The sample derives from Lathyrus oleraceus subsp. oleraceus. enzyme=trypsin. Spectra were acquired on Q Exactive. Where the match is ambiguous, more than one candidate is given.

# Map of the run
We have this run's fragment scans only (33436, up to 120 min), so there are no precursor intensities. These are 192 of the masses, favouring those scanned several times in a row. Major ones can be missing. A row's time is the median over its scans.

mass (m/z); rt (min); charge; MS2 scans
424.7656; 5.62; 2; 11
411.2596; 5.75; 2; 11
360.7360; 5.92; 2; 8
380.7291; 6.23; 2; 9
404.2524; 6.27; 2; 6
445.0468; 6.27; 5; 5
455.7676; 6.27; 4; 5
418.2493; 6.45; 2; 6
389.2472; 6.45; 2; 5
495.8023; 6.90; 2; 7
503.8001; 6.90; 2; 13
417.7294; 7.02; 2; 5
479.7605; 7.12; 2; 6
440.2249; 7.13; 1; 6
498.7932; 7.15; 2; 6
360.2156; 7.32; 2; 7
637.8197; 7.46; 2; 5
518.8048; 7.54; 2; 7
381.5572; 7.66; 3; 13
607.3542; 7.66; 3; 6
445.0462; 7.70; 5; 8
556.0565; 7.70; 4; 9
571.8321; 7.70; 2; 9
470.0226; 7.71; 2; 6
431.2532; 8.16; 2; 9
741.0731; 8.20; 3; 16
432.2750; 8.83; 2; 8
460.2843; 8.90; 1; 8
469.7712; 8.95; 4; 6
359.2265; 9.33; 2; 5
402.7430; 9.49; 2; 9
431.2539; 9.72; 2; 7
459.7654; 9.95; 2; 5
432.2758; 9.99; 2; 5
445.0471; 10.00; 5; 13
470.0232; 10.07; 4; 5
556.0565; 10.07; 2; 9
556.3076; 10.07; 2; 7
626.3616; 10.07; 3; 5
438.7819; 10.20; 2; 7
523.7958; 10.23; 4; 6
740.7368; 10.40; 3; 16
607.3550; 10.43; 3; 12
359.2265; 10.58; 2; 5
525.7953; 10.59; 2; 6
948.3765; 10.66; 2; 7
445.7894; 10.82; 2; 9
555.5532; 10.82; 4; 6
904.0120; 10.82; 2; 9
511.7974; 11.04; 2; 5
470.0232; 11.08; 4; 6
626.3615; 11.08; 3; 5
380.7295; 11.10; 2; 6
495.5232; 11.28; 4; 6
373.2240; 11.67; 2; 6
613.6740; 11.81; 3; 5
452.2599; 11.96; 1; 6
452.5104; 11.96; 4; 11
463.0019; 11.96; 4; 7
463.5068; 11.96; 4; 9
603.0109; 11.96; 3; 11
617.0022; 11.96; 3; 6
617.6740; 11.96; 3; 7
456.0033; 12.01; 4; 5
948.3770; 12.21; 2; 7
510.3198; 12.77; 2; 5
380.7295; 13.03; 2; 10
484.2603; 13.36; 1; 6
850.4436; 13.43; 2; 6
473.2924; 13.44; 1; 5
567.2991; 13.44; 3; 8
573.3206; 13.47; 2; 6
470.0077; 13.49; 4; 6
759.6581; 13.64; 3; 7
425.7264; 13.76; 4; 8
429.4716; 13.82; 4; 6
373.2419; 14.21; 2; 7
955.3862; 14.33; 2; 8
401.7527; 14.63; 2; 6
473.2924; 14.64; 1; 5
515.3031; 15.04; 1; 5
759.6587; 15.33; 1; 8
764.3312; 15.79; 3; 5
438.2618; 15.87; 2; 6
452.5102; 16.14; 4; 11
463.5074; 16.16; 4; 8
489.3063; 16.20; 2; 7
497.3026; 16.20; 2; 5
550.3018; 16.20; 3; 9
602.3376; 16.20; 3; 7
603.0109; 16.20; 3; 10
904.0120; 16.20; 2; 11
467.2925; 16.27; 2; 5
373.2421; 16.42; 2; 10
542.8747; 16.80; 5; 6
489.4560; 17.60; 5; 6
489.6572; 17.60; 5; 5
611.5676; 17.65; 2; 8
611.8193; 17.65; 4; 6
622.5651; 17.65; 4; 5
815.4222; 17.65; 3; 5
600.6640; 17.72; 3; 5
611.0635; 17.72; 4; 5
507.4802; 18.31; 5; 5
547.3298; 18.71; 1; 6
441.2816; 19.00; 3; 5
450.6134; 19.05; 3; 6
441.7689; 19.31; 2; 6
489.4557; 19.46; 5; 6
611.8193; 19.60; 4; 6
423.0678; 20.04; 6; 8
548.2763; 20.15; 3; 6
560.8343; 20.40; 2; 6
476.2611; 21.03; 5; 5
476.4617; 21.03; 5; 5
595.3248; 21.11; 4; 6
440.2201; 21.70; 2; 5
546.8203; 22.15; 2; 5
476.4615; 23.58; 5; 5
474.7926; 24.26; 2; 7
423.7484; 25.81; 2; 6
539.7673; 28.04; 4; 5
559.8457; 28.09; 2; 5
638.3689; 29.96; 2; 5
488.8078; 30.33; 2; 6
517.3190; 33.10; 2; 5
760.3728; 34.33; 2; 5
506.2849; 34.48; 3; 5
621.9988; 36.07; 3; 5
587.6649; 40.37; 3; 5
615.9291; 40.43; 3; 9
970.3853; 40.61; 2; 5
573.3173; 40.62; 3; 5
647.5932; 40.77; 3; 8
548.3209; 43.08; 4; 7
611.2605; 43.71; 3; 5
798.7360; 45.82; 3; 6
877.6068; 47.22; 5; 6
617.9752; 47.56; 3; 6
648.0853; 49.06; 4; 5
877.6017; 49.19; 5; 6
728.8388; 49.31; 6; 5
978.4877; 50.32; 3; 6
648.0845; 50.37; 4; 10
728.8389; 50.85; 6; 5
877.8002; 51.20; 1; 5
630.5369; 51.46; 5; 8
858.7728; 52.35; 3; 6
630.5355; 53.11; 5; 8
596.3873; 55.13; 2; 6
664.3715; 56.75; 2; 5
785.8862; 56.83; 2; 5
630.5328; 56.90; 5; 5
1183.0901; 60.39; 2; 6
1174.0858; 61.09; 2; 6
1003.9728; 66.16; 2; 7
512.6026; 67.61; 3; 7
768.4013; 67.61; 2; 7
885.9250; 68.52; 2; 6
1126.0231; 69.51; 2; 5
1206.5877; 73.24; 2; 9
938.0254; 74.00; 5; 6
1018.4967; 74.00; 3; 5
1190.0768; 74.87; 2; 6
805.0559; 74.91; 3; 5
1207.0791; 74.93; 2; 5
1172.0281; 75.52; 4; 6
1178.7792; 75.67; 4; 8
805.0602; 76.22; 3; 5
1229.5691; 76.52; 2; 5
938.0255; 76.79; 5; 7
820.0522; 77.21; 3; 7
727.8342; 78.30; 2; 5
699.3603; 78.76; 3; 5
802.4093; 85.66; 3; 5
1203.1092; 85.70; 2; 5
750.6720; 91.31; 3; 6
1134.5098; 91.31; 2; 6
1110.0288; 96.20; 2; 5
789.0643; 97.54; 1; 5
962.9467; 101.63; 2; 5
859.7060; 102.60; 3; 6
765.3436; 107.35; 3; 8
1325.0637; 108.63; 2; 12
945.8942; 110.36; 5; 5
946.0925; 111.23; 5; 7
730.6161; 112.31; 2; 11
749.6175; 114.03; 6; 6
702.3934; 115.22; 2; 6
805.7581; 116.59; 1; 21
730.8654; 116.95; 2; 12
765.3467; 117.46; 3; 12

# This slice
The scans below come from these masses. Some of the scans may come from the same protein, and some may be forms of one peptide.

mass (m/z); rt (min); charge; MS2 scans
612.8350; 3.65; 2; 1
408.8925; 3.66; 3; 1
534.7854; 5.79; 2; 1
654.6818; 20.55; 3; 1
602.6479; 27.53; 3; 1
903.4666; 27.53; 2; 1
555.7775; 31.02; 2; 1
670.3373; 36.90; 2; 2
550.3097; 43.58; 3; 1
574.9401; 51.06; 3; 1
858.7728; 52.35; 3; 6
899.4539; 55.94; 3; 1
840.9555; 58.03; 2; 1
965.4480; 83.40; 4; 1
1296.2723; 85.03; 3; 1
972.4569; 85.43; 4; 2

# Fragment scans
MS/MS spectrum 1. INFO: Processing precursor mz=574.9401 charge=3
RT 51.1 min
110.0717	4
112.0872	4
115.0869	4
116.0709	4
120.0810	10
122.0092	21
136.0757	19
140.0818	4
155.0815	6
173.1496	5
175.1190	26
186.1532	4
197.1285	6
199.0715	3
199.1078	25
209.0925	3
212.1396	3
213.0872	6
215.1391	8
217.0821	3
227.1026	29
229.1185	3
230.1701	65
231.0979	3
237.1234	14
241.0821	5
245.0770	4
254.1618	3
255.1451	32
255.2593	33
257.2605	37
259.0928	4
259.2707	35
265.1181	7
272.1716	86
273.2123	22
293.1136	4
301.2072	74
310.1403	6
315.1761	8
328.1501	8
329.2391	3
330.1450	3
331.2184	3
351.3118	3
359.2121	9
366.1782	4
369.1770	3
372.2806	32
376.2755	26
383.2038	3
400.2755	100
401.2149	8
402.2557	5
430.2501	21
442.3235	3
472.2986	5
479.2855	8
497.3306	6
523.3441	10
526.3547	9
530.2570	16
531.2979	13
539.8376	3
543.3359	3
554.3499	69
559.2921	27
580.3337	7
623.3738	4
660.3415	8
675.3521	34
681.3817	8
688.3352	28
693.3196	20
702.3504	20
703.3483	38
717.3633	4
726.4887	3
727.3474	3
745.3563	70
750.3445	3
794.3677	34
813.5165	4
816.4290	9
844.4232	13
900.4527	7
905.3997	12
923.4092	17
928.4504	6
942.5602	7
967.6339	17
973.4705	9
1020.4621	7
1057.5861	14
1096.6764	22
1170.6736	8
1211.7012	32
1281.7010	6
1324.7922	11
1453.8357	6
Call: [+229.1629]-AVPGC[+45.9877]PETYEEPR
Confidence: fairly high
From: Cupin type-1 domain-containing protein (KIW84_061704, A0A9D4W4Y0)
Ions assigned: b2 400.28; y2 272.17; b1 301.21; b4 554.35; tag ion 230.17; b5 703.35; a5 675.35; y6 794.37; a2 372.28; y2-NH3 255.15; int(PE) 227.10; y1 175.12; int(PE-CO) 199.11; a1 273.21; y5 693.32; imm(Y) 136.08; y7 923.41; y4 530.26; int(TY-CO) 237.12; y7-H2O 905.40; a4 526.35; y3 401.21; int(PET) 328.15; y8 1020.46; int(TY) 265.12; int(PET-H2O) 310.14; int(VP) 197.13; b3 497.33; int(ET-H2O) 213.09; int(PG) 155.08; int(EE-H2O) 241.08; int(YE) 293.11; int(EE) 259.09; imm(R-NH3) 112.09; int(ET) 231.10; y2-H2O 254.16; y3-H2O 383.20; int(PE-H2O) 209.09

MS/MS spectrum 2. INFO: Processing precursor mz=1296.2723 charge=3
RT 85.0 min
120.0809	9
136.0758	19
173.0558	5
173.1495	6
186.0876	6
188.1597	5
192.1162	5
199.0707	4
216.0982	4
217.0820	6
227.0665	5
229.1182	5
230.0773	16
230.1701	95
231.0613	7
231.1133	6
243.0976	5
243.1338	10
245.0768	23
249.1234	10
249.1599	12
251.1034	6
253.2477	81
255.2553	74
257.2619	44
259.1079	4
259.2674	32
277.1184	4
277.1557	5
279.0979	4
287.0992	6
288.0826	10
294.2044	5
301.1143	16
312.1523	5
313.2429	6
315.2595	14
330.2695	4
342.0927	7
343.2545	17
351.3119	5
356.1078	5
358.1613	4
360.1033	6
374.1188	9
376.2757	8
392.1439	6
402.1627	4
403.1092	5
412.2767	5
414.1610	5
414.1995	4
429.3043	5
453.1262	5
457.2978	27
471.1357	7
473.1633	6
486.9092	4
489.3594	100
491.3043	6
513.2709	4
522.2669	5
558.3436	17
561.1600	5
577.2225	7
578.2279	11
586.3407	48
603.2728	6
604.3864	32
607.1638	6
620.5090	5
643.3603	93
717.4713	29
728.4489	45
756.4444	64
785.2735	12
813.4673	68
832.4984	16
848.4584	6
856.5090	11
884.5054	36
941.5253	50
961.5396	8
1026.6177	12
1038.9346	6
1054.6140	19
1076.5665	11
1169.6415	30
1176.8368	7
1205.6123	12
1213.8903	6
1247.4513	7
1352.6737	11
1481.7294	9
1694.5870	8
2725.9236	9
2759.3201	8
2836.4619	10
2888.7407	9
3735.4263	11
Call: [+229.1629]-LNEGIGAGLDEEDDGDANDYIEFEDEDIDK[+229.1629]I
Confidence: high
From: a variant or close relative of Eukaryotic translation initiation factor 4C (KIW84_045381, A0A9D4XNP3)
Ions assigned: y2 489.36; tag ion 230.17; b4 643.36; b6 813.47; b5 756.44; b8 941.53; b3 586.34; a5 728.45; b7 884.51; y3 604.39; b10 1169.64; y4 717.47; b2 457.30; int(DE) 245.08; imm(Y) 136.08; b9 1054.61; a3 558.34; b1 343.25; int(ND) 230.08; y5 832.50; int(NEG) 301.11; a1 315.26; y8 1205.61; int(YI-CO) 249.16; a9 1026.62; y7 1076.57; a7 856.51; y9 1352.67; int(DDG) 288.08; int(EF-CO) 249.12; int(IE) 243.13; imm(F) 120.08; y10 1481.73; int(DEE) 374.12; y6 961.54; int(DD) 231.06; int(EDD-H2O) 342.09; int(DE-CO) 217.08; int(DY-CO) 251.10; int(EDD) 360.10; int(FED) 392.14; int(AN) 186.09; int(DE-H2O) 227.07; a2 429.30; int(DEE-H2O) 356.11; int(DG) 173.06; int(LD) 229.12; int(DDGD) 403.11; int(YI) 277.16; int(LDE) 358.16; int(EF) 277.12; int(NEGI) 414.20; int(EF-H2O) 259.11; int(DY) 279.10

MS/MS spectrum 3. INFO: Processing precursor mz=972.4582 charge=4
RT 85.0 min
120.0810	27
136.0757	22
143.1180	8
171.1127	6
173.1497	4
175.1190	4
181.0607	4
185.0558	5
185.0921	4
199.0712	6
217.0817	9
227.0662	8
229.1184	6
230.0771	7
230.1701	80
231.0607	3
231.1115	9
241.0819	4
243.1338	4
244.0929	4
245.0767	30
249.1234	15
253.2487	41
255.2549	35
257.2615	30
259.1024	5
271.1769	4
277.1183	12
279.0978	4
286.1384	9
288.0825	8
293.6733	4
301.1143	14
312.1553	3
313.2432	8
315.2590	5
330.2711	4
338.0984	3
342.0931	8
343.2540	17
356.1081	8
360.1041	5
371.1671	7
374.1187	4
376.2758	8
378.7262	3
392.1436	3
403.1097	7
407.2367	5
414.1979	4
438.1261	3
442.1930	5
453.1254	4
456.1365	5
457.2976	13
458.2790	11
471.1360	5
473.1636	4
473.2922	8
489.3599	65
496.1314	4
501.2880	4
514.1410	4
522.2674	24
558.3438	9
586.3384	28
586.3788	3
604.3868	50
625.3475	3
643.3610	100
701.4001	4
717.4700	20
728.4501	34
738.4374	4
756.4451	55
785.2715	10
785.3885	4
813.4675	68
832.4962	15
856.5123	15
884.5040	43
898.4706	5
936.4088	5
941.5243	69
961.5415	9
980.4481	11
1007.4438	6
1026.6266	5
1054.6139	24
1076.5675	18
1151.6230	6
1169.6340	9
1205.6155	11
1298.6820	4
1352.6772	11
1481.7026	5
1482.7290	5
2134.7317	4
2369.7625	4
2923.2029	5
Same neutral mass as scan 2, at another charge and at about the same time. Recurring here: that scan's y2, y3, y4, y5, y6, y7, y8 and y9.
Call: [+229.1629]-LNEGIGAGLDEEDDGDANDYIEFEDEDIDK[+229.1629]I
Confidence: high
From: a variant or close relative of Eukaryotic translation initiation factor 4C (KIW84_045381, A0A9D4XNP3)
Ions assigned: b4 643.36; tag ion 230.17; b8 941.52; b6 813.47; y2 489.36; b5 756.45; y3 604.39; b7 884.50; a5 728.45; int(DE) 245.08; b3 586.34; imm(F) 120.08; b9 1054.61; imm(Y) 136.08; y4 717.47; y7 1076.57; b1 343.25; int(EF-CO) 249.12; a7 856.51; y5 832.50; int(NEG) 301.11; b2 457.30; int(EF) 277.12; y9 1352.68; y8 1205.62; y6 961.54; b10 1169.63; int(GLD) 286.14; int(DE-CO) 217.08; a3 558.34; int(EDD-H2O) 342.09; int(DEE-H2O) 356.11; int(DK[+229.1629]) 473.29; int(DDG) 288.08; int(GI-CO) 143.12; int(DE-H2O) 227.07; int(ND) 230.08; int(DDGD) 403.11; int(GI) 171.11; b10-H2O 1151.62; int(LD) 229.12; a1 315.26; int(EDD) 360.10; b5-H2O 738.44; int(NEGI) 414.20; int(DIDK[+229.1629]) 701.40; b11 1298.68; int(DEE) 374.12; int(NE) 244.09; int(DY) 279.10; int(IE) 243.13; int(FED) 392.14; y3-H2O 586.38; b4-H2O 625.35; int(DD) 231.06

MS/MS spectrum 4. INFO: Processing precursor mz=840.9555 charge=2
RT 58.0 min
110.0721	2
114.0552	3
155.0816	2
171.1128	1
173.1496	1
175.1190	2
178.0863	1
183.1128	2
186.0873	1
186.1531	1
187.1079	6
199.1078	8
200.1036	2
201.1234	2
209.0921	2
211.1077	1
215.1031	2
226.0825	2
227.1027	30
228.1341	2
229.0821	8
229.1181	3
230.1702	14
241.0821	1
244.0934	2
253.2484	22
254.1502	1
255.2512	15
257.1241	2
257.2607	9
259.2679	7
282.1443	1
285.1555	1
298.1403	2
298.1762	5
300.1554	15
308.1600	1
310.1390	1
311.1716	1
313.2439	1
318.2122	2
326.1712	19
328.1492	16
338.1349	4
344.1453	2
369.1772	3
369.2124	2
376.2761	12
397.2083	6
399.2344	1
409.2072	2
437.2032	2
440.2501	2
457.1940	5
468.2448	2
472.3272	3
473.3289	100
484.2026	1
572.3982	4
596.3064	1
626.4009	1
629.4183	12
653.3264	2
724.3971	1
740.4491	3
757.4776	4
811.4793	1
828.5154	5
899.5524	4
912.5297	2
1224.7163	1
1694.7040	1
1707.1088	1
Call: [+42.0106]-ADVEPEVAAQGVPK[+229.1629]
Confidence: high
From: 40S ribosomal protein S15-4 (KIW84_061584, A0A9D4W5F4)
Ions assigned: y2 473.33; int(EP) 227.10; int(VEP) 326.17; b3 328.15; a3 300.16; tag ion 230.17; y1 376.28; y4 629.42; int(EP-CO) 199.11; b2 229.08; int(PEVA) 397.21; int(DV-CO) 187.11; y6 828.52; b4 457.19; y5 757.48; y7 899.55; y3 572.40; int(VE) 229.12; y5-NH3 740.45; b1 114.06; int(PEVAA) 468.24; int(DV) 215.10; int(AQG) 257.12; int(EP-H2O) 209.09; int(AQ) 200.10; int(DVE) 344.15; int(VE-CO) 201.12; int(QGV) 285.16; int(VA) 171.11; y10 1224.72; int(PEVAAQ) 596.31; int(QG) 186.09; int(VEP-H2O) 308.16; int(VE-H2O) 211.11; int(GVP) 254.15; b3-H2O 310.14

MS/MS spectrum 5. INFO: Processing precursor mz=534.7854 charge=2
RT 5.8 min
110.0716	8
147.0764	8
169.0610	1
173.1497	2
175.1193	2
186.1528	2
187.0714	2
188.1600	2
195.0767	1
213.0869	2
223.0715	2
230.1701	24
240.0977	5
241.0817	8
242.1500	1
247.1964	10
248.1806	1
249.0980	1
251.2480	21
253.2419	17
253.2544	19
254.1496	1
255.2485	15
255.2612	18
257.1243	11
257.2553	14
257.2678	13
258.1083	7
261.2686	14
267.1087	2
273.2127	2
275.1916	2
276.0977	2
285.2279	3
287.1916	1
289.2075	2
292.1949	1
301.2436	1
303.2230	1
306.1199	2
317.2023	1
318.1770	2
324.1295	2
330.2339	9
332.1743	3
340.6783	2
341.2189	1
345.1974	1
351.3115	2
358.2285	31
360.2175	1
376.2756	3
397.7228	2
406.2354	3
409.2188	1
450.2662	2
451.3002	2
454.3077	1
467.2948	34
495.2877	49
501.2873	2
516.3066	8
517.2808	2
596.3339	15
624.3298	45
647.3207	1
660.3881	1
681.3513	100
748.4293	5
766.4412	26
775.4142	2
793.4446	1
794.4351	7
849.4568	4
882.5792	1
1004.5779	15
Call: [+229.1629]-QHEGLQQ
Confidence: fairly high
From: Cupin type-1 domain-containing protein (KIW84_061704, A0A9D4W4Y0)
Ions assigned: b4 681.35; b2 495.29; b3 624.33; a2 467.29; b1 358.23; a5 766.44; tag ion 230.17; a3 596.33; y2-H2O 257.12; a1 330.23; imm(H) 110.07; y1 147.08; y2-NH3 258.11; b5 794.44; b4-H2O(2+) 332.17; int(HEG-H2O) 306.12; b5(2+) 397.72; int(HE) 267.11; int(EG) 187.07; int(HEG) 324.13; int(HE-H2O) 249.10; int(EG-H2O) 169.06; int(LQ) 242.15

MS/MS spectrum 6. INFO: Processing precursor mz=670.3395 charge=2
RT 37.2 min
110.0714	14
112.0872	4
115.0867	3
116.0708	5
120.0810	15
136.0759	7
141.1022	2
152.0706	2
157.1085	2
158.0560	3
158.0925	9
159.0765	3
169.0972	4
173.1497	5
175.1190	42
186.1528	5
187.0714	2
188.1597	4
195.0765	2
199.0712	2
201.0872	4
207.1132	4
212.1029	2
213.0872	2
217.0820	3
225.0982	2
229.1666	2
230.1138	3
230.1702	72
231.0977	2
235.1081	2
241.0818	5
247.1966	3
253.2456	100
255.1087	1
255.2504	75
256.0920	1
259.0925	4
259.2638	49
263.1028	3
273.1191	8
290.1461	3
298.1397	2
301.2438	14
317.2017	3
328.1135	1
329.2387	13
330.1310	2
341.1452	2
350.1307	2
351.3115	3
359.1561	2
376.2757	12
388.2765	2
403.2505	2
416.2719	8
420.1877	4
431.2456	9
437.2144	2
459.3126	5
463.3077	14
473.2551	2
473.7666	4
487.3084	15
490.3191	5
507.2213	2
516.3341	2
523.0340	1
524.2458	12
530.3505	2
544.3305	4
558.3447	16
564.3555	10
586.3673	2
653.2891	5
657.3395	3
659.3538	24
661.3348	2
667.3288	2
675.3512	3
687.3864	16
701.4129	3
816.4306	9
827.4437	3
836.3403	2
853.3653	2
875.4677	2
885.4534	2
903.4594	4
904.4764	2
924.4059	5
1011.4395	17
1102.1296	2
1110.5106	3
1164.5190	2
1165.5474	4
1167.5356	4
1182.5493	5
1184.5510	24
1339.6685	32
Call: [+229.1629]-VSAAEESFDR
Confidence: high
From: Coatomer subunit epsilon (KIW84_014512, A0A9D5BNB9)
Ions assigned: tag ion 230.17; y1 175.12; precursor 1339.67; y9 1011.44; b5 687.39; b4 558.34; imm(F) 120.08; b3 487.31; a1 301.24; b1 329.24; y4 524.25; b6 816.43; y1-NH3 158.09; b2 416.27; y2-NH3 273.12; y5 653.29; a3 459.31; y8 924.41; b7 903.46; imm(R-NH3) 112.09; y3-NH3 420.19; b9 1165.55; y2 290.15; int(SAA) 230.11; b7-H2O 885.45; y7 853.37; y4-NH3 507.22; y3 437.21; y7-NH3 836.34; a7 875.47; a4 530.35; int(SAA-H2O) 212.10; precursor-H2O(2+) 661.33; int(AEE) 330.13; a2 388.28; y1-H2O 157.11; int(SAAE) 359.16

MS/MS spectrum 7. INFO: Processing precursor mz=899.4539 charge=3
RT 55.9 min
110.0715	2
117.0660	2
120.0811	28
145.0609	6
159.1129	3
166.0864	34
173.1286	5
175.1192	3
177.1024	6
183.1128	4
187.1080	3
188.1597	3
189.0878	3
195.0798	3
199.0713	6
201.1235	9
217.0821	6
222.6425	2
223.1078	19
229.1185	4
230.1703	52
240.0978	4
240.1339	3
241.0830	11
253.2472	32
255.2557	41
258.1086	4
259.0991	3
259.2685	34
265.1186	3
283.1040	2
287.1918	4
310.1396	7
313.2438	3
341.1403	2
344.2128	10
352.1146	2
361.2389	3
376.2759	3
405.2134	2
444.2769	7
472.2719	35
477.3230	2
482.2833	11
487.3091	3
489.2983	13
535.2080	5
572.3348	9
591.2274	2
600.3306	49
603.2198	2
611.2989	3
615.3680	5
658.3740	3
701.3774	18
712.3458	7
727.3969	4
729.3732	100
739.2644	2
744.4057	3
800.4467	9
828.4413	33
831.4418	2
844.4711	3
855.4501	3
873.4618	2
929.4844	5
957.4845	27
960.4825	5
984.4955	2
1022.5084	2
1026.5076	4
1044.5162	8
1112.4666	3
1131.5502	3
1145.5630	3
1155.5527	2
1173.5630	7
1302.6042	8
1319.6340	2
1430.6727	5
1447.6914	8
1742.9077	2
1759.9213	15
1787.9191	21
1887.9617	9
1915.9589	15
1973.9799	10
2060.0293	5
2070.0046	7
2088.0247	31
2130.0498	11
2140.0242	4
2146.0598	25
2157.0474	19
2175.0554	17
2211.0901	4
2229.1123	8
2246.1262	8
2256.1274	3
Call: [+229.1629]-GGQQEVESEEQK[+229.1629]EGNSVLSGF
Confidence: high
From: Cupin type-1 domain-containing protein (KIW84_061704, A0A9D4W4Y0)
Ions assigned: b5 729.37; tag ion 230.17; b4 600.33; b3 472.27; y1 166.09; b6 828.44; b15 2088.02; imm(F) 120.08; b7 957.48; b12 1787.92; y2 223.11; b16-H2O 2157.05; a5 701.38; b16 2175.06; a12 1759.92; b2 344.21; b14 1973.98; int(LS) 201.12; a6 800.45; a4 572.33; b8 1044.52; b10 1302.60; b5-NH3 712.35; b9 1173.56; y3 310.14; b15-H2O 2070.00; a3 444.28; int(SG) 145.06; int(ES-H2O) 199.07; int(ES) 217.08; a15 2060.03; a7 929.48; int(LS-CO) 173.13; b11 1430.67; int(EQK[+229.1629]) 615.37; b1 287.19; int(QE-H2O) 240.10; int(EV) 229.12; b8-H2O 1026.51; int(LS-H2O) 183.11; int(QE) 258.11; int(K[+229.1629]EGN) 658.37; int(SV-CO) 159.11; int(ES-CO) 189.09; int(EEQK[+229.1629]) 744.41; a9 1145.56; b17-H2O 2256.13; int(SV) 187.11; int(K[+229.1629]E) 487.31; y16(2+) 984.50; b9-H2O 1155.55; y4-H2O 405.21; int(SG-CO) 117.07

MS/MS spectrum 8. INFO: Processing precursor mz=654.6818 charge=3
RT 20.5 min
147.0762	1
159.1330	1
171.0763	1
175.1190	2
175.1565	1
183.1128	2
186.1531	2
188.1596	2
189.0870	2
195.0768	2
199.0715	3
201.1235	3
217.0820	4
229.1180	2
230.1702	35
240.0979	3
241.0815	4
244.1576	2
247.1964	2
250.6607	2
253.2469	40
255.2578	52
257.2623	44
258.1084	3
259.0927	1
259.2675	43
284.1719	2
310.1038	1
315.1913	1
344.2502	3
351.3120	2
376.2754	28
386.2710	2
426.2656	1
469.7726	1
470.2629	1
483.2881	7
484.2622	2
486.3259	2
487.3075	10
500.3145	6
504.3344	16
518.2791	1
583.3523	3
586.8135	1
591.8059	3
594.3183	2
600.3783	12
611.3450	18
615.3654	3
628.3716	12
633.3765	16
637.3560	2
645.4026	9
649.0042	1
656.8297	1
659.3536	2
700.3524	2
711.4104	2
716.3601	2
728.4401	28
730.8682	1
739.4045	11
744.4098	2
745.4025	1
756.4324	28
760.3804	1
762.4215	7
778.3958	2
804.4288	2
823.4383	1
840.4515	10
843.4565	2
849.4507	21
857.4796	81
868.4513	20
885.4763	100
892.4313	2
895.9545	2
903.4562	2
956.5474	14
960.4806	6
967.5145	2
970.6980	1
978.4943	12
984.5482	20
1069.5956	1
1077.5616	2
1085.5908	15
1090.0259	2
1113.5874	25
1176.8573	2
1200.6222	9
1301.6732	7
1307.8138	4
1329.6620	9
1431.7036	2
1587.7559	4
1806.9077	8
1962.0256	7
Call: [+229.1629]-RGGQQEVESEEQK[+229.1629]
Confidence: high
From: Cupin type-1 domain-containing protein (KIW84_061704, A0A9D4W4Y0)
Ions assigned: b6 885.48; a6 857.48; tag ion 230.17; y1 376.28; a5 728.44; b5 756.43; b8 1113.59; y5 849.45; b7 984.55; b6-NH3 868.45; b4-NH3 611.35; y2 504.33; y3 633.38; a8 1085.59; a7 956.55; y6 978.49; b4 628.37; a4 600.38; b5-NH3 739.40; y2-NH3 487.31; b10 1329.66; b9 1200.62; precursor 1962.03; y4 762.42; a10 1301.67; b3-NH3 483.29; y6-H2O 960.48; b3 500.31; int(ES) 217.08; int(EE-H2O) 241.08; int(ES-H2O) 199.07; int(EV-CO) 201.12; b9-H2O(2+) 591.81; y3-H2O 615.37; int(QE-H2O) 240.10; int(QE) 258.11; int(ES-CO) 189.09; y7 1077.56; y2-NH3(2+) 244.16; y2-H2O 486.33; b7-NH3(2+) 484.26; int(EV) 229.12; b1 386.27; y4-H2O 744.41; b7-NH3 967.51; b3(2+) 250.66; b2-NH3 426.27; y11(2+) 760.38; int(EE) 259.09; precursor-NH3(3+) 649.00

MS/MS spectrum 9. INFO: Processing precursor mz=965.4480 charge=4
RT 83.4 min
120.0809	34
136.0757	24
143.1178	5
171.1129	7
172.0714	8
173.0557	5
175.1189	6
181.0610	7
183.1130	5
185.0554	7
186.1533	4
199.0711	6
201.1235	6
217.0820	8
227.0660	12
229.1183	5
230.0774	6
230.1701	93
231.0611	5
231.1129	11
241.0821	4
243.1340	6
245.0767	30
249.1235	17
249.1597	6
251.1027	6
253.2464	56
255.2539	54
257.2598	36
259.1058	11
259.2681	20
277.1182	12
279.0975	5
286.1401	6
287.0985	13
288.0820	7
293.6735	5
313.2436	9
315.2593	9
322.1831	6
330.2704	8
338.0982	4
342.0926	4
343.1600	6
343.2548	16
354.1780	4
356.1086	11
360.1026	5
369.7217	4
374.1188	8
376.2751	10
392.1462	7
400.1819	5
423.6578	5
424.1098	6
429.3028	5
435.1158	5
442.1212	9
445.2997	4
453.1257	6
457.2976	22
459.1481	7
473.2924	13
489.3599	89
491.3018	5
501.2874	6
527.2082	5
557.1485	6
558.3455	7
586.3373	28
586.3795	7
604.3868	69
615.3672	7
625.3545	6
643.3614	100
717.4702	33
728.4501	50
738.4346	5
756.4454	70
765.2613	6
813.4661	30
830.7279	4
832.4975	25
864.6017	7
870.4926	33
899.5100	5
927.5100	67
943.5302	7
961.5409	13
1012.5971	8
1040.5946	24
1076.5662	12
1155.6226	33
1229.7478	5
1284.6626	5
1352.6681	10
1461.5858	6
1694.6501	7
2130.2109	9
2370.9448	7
Call: [+229.1629]-LNEGIGGGLDEEDDGDGNDYIEFEDEDIDK[+229.1629]I
Confidence: high
From: Eukaryotic translation initiation factor 4C (KIW84_045381, A0A9D4XNP3)
Ions assigned: b4 643.36; tag ion 230.17; y2 489.36; b5 756.45; y3 604.39; b8 927.51; a5 728.45; imm(F) 120.08; b10 1155.62; b7 870.49; y4 717.47; b6 813.47; int(DE) 245.08; b3 586.34; y5 832.50; b9 1040.59; imm(Y) 136.08; b2 457.30; int(EF-CO) 249.12; b1 343.25; y6 961.54; int(DGN) 287.10; int(DK[+229.1629]) 473.29; int(DE-H2O) 227.07; int(EF) 277.12; y7 1076.57; int(DEE-H2O) 356.11; int(EF-H2O) 259.11; y9 1352.67; a1 315.26; int(GN) 172.07; int(DE-CO) 217.08; a9 1012.60; int(DEE) 374.12; int(FED) 392.15; a4 615.37; a3 558.35; y6-H2O 943.53; y3-H2O 586.38; int(GI) 171.11; int(DDG) 288.08; int(DY-CO) 251.10; int(ND) 230.08; int(GGLD) 343.16; int(LD-CO) 201.12; int(IE) 243.13; int(GLD) 286.14; b4-H2O 625.35; b5-H2O 738.43; a8 899.51; b11 1284.66; int(DD) 231.06; a2 429.30; int(EDD) 360.10; int(DY) 279.10; int(LD) 229.12; int(GI-CO) 143.12; int(DG) 173.06; int(EDD-H2O) 342.09; int(DK[+229.1629]-CO) 445.30

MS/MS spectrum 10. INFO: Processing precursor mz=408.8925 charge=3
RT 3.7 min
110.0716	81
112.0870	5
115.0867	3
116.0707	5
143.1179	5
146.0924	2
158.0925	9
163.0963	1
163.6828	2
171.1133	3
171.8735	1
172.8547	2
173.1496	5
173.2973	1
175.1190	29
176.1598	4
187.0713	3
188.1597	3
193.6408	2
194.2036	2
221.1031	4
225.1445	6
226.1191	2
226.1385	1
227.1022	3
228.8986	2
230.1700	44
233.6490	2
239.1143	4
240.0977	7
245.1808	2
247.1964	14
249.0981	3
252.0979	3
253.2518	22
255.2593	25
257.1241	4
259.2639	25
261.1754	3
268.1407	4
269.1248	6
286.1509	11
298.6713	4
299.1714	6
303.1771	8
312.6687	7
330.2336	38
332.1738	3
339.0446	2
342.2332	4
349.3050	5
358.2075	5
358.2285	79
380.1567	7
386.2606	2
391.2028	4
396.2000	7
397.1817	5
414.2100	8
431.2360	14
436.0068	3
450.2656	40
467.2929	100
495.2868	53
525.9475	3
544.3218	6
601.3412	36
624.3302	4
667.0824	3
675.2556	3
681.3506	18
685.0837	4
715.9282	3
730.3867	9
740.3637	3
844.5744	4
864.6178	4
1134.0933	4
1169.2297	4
Against scan 5, this peptide measures about 156.10 Da heavier. Shared peaks include scan 5's b1, b2, b3 and b4. Moved by the same mass: scan 5's y1 to 303.18 (y2 here).
Call: [+229.1629]-QHEGLQQR
Confidence: high
From: Cupin type-1 domain-containing protein (KIW84_061704, A0A9D4W4Y0)
Ions assigned: a2 467.29; imm(H) 110.07; b1 358.23; b2 495.29; tag ion 230.17; a1 330.23; y5 601.34; y1 175.12; b4 681.35; y3 431.24; y2-NH3 286.15; y1-NH3 158.09; y6 730.39; y2 303.18; y3-NH3 414.21; b3(2+) 312.67; y4 544.32; int(GLQ) 299.17; int(GL-CO) 143.12; imm(R-NH3) 112.09; int(QQ) 257.12; b3 624.33; int(GL) 171.11; b4-H2O(2+) 332.17; int(EG) 187.07

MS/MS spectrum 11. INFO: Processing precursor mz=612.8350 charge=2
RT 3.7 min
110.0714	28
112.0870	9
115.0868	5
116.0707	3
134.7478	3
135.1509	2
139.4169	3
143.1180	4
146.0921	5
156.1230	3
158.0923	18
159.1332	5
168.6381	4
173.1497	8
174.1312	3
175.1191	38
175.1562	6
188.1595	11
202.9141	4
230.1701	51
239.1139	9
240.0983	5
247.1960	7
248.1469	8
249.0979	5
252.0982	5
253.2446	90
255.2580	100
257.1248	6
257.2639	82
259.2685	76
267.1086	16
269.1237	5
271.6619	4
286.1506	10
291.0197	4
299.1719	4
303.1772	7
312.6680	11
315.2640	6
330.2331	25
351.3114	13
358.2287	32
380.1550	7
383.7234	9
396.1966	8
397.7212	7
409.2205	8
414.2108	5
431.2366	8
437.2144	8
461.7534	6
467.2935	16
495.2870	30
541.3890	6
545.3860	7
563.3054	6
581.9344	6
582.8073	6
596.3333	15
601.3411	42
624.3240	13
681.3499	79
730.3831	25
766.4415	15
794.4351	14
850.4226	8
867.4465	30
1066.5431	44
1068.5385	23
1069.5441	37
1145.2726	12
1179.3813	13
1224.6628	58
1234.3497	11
The same neutral mass as scan 10, at another charge and at about the same time. Recurring here: that scan's b2, b3, b4, y1, y2, y3, y5 and y6.
Call: [+229.1629]-QHEGLQQR
Confidence: high
From: Cupin type-1 domain-containing protein (KIW84_061704, A0A9D4W4Y0)
Ions assigned: b4 681.35; precursor 1224.66; tag ion 230.17; y5 601.34; y1 175.12; b1 358.23; y7 867.45; b2 495.29; imm(H) 110.07; a1 330.23; y6 730.38; y1-NH3 158.09; a2 467.29; a3 596.33; a5 766.44; b5 794.44; b3 624.32; y2-NH3 286.15; imm(R-NH3) 112.09; int(HEGL) 437.21; y3 431.24; y7-NH3 850.42; b5(2+) 397.72; y2 303.18; b6(2+) 461.75; y3-NH3 414.21; int(GLQ) 299.17

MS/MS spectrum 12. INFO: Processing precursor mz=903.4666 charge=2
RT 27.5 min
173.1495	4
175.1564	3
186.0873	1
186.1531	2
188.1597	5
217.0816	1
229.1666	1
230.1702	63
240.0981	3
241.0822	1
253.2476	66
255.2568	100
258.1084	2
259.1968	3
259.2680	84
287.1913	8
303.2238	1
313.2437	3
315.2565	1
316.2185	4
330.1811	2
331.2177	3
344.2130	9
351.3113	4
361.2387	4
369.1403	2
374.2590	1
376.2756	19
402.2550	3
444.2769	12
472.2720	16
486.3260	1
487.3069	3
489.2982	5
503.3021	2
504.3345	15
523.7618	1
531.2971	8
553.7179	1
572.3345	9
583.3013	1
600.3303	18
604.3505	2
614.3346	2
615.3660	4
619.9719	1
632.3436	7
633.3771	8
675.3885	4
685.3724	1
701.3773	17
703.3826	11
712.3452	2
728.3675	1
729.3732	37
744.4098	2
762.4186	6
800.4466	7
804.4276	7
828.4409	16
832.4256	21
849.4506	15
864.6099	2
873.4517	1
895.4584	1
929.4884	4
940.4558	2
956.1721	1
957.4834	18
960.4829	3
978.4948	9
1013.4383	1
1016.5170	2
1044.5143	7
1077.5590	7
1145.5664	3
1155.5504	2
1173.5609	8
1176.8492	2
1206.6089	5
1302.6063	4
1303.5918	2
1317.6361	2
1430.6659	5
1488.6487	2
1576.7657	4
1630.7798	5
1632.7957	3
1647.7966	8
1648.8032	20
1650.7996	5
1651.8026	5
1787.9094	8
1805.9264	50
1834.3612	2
Against scan 8, this peptide measures about 156.10 Da lighter. Shared peaks include scan 8's y1, y2, y3, y4, y5, y6 and y7. Moved by the same mass: that scan's b3 to 344.21 (b2 here), b4 to 472.27 (b3 here), b5 to 600.33 (b4 here), b6 to 729.37 (b5 here), b7 to 828.44 (b6 here).
Call: [+229.1629]-GGQQEVESEEQK[+229.1629]
Confidence: high
From: Cupin type-1 domain-containing protein (KIW84_061704, A0A9D4W4Y0)
Ions assigned: tag ion 230.17; precursor 1805.93; b5 729.37; y5-NH3 832.43; y1 376.28; b7 957.48; b4 600.33; a5 701.38; b6 828.44; b3 472.27; y2 504.33; y5 849.45; a3 444.28; y6 978.49; a4 572.33; b2 344.21; b1 287.19; b9 1173.56; y3 633.38; a6 800.45; b8 1044.51; y7 1077.56; y4 762.42; b11 1430.67; y8 1206.61; a7 929.49; y3-H2O 615.37; b10 1302.61; a2 316.22; a9 1145.57; y2-NH3 487.31; y6-H2O 960.48; a1 259.20; y9-NH3 1317.64; b9-H2O 1155.55; b5-NH3 712.35; y4-H2O 744.41; a8 1016.52; b7-NH3 940.46; y2-H2O 486.33; b4-NH3 583.30

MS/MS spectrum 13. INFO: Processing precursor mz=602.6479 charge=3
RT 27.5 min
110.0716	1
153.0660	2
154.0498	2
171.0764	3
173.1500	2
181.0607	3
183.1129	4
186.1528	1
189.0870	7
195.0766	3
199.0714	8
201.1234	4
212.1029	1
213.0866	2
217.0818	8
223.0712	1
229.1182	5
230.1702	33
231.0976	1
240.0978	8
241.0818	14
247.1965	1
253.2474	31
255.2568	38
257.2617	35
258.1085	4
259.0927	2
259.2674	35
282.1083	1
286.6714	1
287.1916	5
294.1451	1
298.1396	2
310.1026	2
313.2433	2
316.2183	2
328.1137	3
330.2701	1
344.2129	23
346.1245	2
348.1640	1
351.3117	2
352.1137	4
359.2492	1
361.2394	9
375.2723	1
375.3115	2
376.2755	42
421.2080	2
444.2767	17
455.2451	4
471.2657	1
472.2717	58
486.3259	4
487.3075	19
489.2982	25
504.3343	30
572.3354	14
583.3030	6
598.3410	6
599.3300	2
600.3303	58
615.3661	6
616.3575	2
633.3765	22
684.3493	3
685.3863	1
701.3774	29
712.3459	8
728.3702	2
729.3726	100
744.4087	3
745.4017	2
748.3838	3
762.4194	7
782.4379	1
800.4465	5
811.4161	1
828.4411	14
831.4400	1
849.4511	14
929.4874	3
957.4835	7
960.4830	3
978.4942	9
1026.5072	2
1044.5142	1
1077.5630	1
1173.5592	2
The same neutral mass as scan 12, in a different charge state and at about the same time. The peaks in common include scan 12's b9, y1, y2, y3, y4, y5, y6 and y7.
Call: [+229.1629]-GGQQEVESEEQK[+229.1629]
Confidence: high
From: Cupin type-1 domain-containing protein (KIW84_061704, A0A9D4W4Y0)
Ions assigned: b5 729.37; b3 472.27; b4 600.33; y1 376.28; tag ion 230.17; y2 504.33; a5 701.38; b2 344.21; y3 633.38; y2-NH3 487.31; a3 444.28; y5 849.45; a4 572.34; int(EE-H2O) 241.08; b6 828.44; y6 978.49; int(ES) 217.08; b5-NH3 712.35; int(ES-H2O) 199.07; int(QE-H2O) 240.10; y4 762.42; int(ES-CO) 189.09; b7 957.48; b4-NH3 583.30; y3-H2O 615.37; a6 800.45; b1 287.19; int(EV) 229.12; int(QE) 258.11; y2-H2O 486.33; b3-NH3 455.25; int(EV-CO) 201.12; y6-H2O 960.48; a7 929.49; y4-H2O 744.41; int(ESE-H2O) 328.11; int(EE) 259.09; a2 316.22; int(ESE) 346.12; b9 1173.56; b8-H2O 1026.51; b8 1044.51; y5-H2O 831.44; y7 1077.56; y1-NH3 359.25; b6-NH3 811.42; int(EE-CO) 231.10

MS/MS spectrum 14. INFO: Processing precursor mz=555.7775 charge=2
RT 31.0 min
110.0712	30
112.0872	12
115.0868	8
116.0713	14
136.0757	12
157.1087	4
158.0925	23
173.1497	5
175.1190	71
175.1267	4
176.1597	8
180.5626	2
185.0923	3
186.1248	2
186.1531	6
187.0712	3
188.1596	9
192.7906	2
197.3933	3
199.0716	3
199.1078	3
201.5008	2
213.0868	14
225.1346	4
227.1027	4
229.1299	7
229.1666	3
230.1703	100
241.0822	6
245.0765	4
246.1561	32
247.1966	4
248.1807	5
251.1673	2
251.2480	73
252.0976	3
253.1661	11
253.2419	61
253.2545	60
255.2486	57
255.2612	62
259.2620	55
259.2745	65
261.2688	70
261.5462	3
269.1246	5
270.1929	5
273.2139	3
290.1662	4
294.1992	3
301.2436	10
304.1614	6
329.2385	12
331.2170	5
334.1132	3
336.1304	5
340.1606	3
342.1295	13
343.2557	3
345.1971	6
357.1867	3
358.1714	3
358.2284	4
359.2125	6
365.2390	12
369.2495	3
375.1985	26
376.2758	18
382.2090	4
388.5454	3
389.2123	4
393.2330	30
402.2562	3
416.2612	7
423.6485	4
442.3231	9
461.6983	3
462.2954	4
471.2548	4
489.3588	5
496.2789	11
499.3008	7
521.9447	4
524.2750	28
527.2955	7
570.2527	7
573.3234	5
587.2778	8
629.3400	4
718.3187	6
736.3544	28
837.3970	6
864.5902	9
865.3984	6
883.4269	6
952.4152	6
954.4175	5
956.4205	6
Call: [+229.1629]-YMPDEAR
Confidence: fairly high
From: Eukaryotic translation initiation factor 4C (KIW84_045381, A0A9D4XNP3)
Ions assigned: tag ion 230.17; y1 175.12; y2 246.16; b1 393.23; b2 524.28; b4 736.35; y3 375.20; y1-NH3 158.09; int(PDE) 342.13; a1 365.24; imm(R-NH3) 112.09; imm(Y) 136.08; a2 496.28; y5 587.28; y5-NH3 570.25; y2-NH3 229.13; y6 718.32; a5 837.40; b5 865.40; y1-H2O 157.11; y3-NH3 358.17; y3-H2O 357.19

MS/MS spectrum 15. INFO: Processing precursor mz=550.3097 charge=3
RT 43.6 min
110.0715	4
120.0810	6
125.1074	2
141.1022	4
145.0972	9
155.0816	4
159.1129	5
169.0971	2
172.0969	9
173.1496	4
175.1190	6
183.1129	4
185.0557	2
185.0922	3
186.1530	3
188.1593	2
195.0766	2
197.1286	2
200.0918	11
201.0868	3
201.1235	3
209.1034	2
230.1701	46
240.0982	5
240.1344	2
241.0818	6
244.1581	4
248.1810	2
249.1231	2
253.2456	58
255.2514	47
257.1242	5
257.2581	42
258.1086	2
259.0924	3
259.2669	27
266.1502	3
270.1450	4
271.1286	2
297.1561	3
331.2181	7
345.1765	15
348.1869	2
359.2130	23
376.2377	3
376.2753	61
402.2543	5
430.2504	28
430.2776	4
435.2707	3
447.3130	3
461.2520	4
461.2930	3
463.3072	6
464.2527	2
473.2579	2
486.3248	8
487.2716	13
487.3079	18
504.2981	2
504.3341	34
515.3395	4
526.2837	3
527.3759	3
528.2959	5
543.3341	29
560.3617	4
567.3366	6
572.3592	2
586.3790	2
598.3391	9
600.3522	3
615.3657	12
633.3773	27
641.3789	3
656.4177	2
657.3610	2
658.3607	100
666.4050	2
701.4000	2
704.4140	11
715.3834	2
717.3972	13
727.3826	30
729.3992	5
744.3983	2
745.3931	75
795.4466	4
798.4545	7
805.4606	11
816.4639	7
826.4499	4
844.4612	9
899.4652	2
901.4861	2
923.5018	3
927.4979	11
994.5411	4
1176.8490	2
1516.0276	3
Call: [+229.1629]-EALDSVTAEQK[+229.1629]
Confidence: high
From: GOLD domain-containing protein (KIW84_065528, A0A9D4WEX0)
Ions assigned: b4 658.36; b5 745.39; y1 376.28; tag ion 230.17; y2 504.33; b5-H2O 727.38; b3 543.33; b2 430.25; y3 633.38; b1 359.21; y2-NH3 487.31; a5 717.40; y3-H2O 615.37; y4 704.41; y5 805.46; b7-H2O 927.50; b6 844.46; y2-H2O 486.32; a1 331.22; a6 816.46; int(EQ-H2O) 240.10; a2 402.25; y2-NH3(2+) 244.16; b6-H2O 826.45; a3 515.34; int(VT-H2O) 183.11; int(VT) 201.12; int(AE) 201.09; int(EQ) 258.11

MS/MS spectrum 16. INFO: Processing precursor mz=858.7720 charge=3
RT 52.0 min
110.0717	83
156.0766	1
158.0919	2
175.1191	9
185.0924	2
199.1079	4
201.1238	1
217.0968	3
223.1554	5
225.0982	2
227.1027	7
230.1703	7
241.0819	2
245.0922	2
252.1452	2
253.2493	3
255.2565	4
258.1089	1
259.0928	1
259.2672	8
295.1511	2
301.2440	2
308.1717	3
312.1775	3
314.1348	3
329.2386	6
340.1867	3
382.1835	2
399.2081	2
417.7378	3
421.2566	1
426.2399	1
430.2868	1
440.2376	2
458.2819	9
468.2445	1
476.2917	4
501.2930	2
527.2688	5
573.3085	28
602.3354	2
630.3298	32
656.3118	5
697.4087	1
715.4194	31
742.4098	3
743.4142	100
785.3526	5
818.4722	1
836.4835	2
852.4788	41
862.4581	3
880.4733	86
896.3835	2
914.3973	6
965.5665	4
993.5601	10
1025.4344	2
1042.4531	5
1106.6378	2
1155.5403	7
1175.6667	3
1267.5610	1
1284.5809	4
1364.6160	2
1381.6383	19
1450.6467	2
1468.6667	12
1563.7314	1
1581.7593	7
Call: [+229.1629]-VEDGLHIISPELQEEEQSHR
Confidence: high
From: Cupin type-1 domain-containing protein (KIW84_061704, A0A9D4W4Y0)
Ions assigned: b5 743.41; b6 880.47; imm(H) 110.07; a6 852.48; b4 630.33; a5 715.42; b3 573.31; y11 1381.64; y12 1468.67; b7 993.56; y1 175.12; b2 458.28; y13 1581.76; int(PE) 227.10; y9 1155.54; tag ion 230.17; b1 329.24; y7 914.40; y6 785.35; y8 1042.45; y5 656.31; y4 527.27; a7 965.57; int(PE-CO) 199.11; y10 1284.58; int(SPE) 314.13; y2 312.18; b9-H2O 1175.67; int(GLH) 308.17; int(PEL) 340.19; b6-H2O 862.46; y8-NH3 1025.43; b8 1106.64; a1 301.24; a4 602.34; y3 399.21; int(EE-H2O) 241.08; y7-H2O 896.38; y12-H2O 1450.65; int(SH) 225.10; y11-NH3 1364.62; int(SP) 185.09; y2-NH3 295.15; y3-NH3 382.18; y1-NH3 158.09; int(PELQ) 468.24; int(QE) 258.11; y13-H2O 1563.73; int(GLHI) 421.26; a2 430.29; y10-NH3 1267.56; int(IS) 201.12; int(EE) 259.09

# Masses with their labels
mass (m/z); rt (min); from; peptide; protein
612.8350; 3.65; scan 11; [+229.1629]-QHEGLQQR; Cupin type-1 domain-containing protein (A0A9D4W4Y0)
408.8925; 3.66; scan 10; [+229.1629]-QHEGLQQR; Cupin type-1 domain-containing protein (A0A9D4W4Y0)
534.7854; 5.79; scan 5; [+229.1629]-QHEGLQQ; Cupin type-1 domain-containing protein (A0A9D4W4Y0)
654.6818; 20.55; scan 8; [+229.1629]-RGGQQEVESEEQK[+229.1629]; Cupin type-1 domain-containing protein (A0A9D4W4Y0)
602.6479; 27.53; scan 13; [+229.1629]-GGQQEVESEEQK[+229.1629]; Cupin type-1 domain-containing protein (A0A9D4W4Y0)
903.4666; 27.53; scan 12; [+229.1629]-GGQQEVESEEQK[+229.1629]; Cupin type-1 domain-containing protein (A0A9D4W4Y0)
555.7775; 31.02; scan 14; [+229.1629]-YMPDEAR; Eukaryotic translation initiation factor 4C (A0A9D4XNP3)
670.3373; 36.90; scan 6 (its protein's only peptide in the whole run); [+229.1629]-VSAAEESFDR; Coatomer subunit epsilon (A0A9D5BNB9) (rests on one peptide)
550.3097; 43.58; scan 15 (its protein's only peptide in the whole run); [+229.1629]-EALDSVTAEQK[+229.1629]; GOLD domain-containing protein (A0A9D4WEX0) (rests on one peptide)
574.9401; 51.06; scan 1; [+229.1629]-AVPGC[+45.9877]PETYEEPR; Cupin type-1 domain-containing protein (A0A9D4W4Y0)
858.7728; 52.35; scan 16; [+229.1629]-VEDGLHIISPELQEEEQSHR; Cupin type-1 domain-containing protein (A0A9D4W4Y0)
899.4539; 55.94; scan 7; [+229.1629]-GGQQEVESEEQK[+229.1629]EGNSVLSGF; Cupin type-1 domain-containing protein (A0A9D4W4Y0)
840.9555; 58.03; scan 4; [+42.0106]-ADVEPEVAAQGVPK[+229.1629]; 40S ribosomal protein S15-4 (A0A9D4W5F4)
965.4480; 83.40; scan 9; [+229.1629]-LNEGIGGGLDEEDDGDGNDYIEFEDEDIDK[+229.1629]I; Eukaryotic translation initiation factor 4C (A0A9D4XNP3)
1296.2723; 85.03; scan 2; [+229.1629]-LNEGIGAGLDEEDDGDANDYIEFEDEDIDK[+229.1629]I; a variant or close relative of Eukaryotic translation initiation factor 4C (A0A9D4XNP3)
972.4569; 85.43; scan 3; [+229.1629]-LNEGIGAGLDEEDDGDANDYIEFEDEDIDK[+229.1629]I; a variant or close relative of Eukaryotic translation initiation factor 4C (A0A9D4XNP3)

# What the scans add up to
- Scans 1, 5, 7, 8, 10, 11, 12, 13 and 16: 7 peptides of Cupin type-1 domain-containing protein (KIW84_061704, A0A9D4W4Y0). These scans cover residues 110-122, 204-211, 219-240 and 272-291 of its 572 residues.
- Scans 2, 3, 9 and 14: 3 peptides of Eukaryotic translation initiation factor 4C (KIW84_045381, A0A9D4XNP3) or of its close relatives.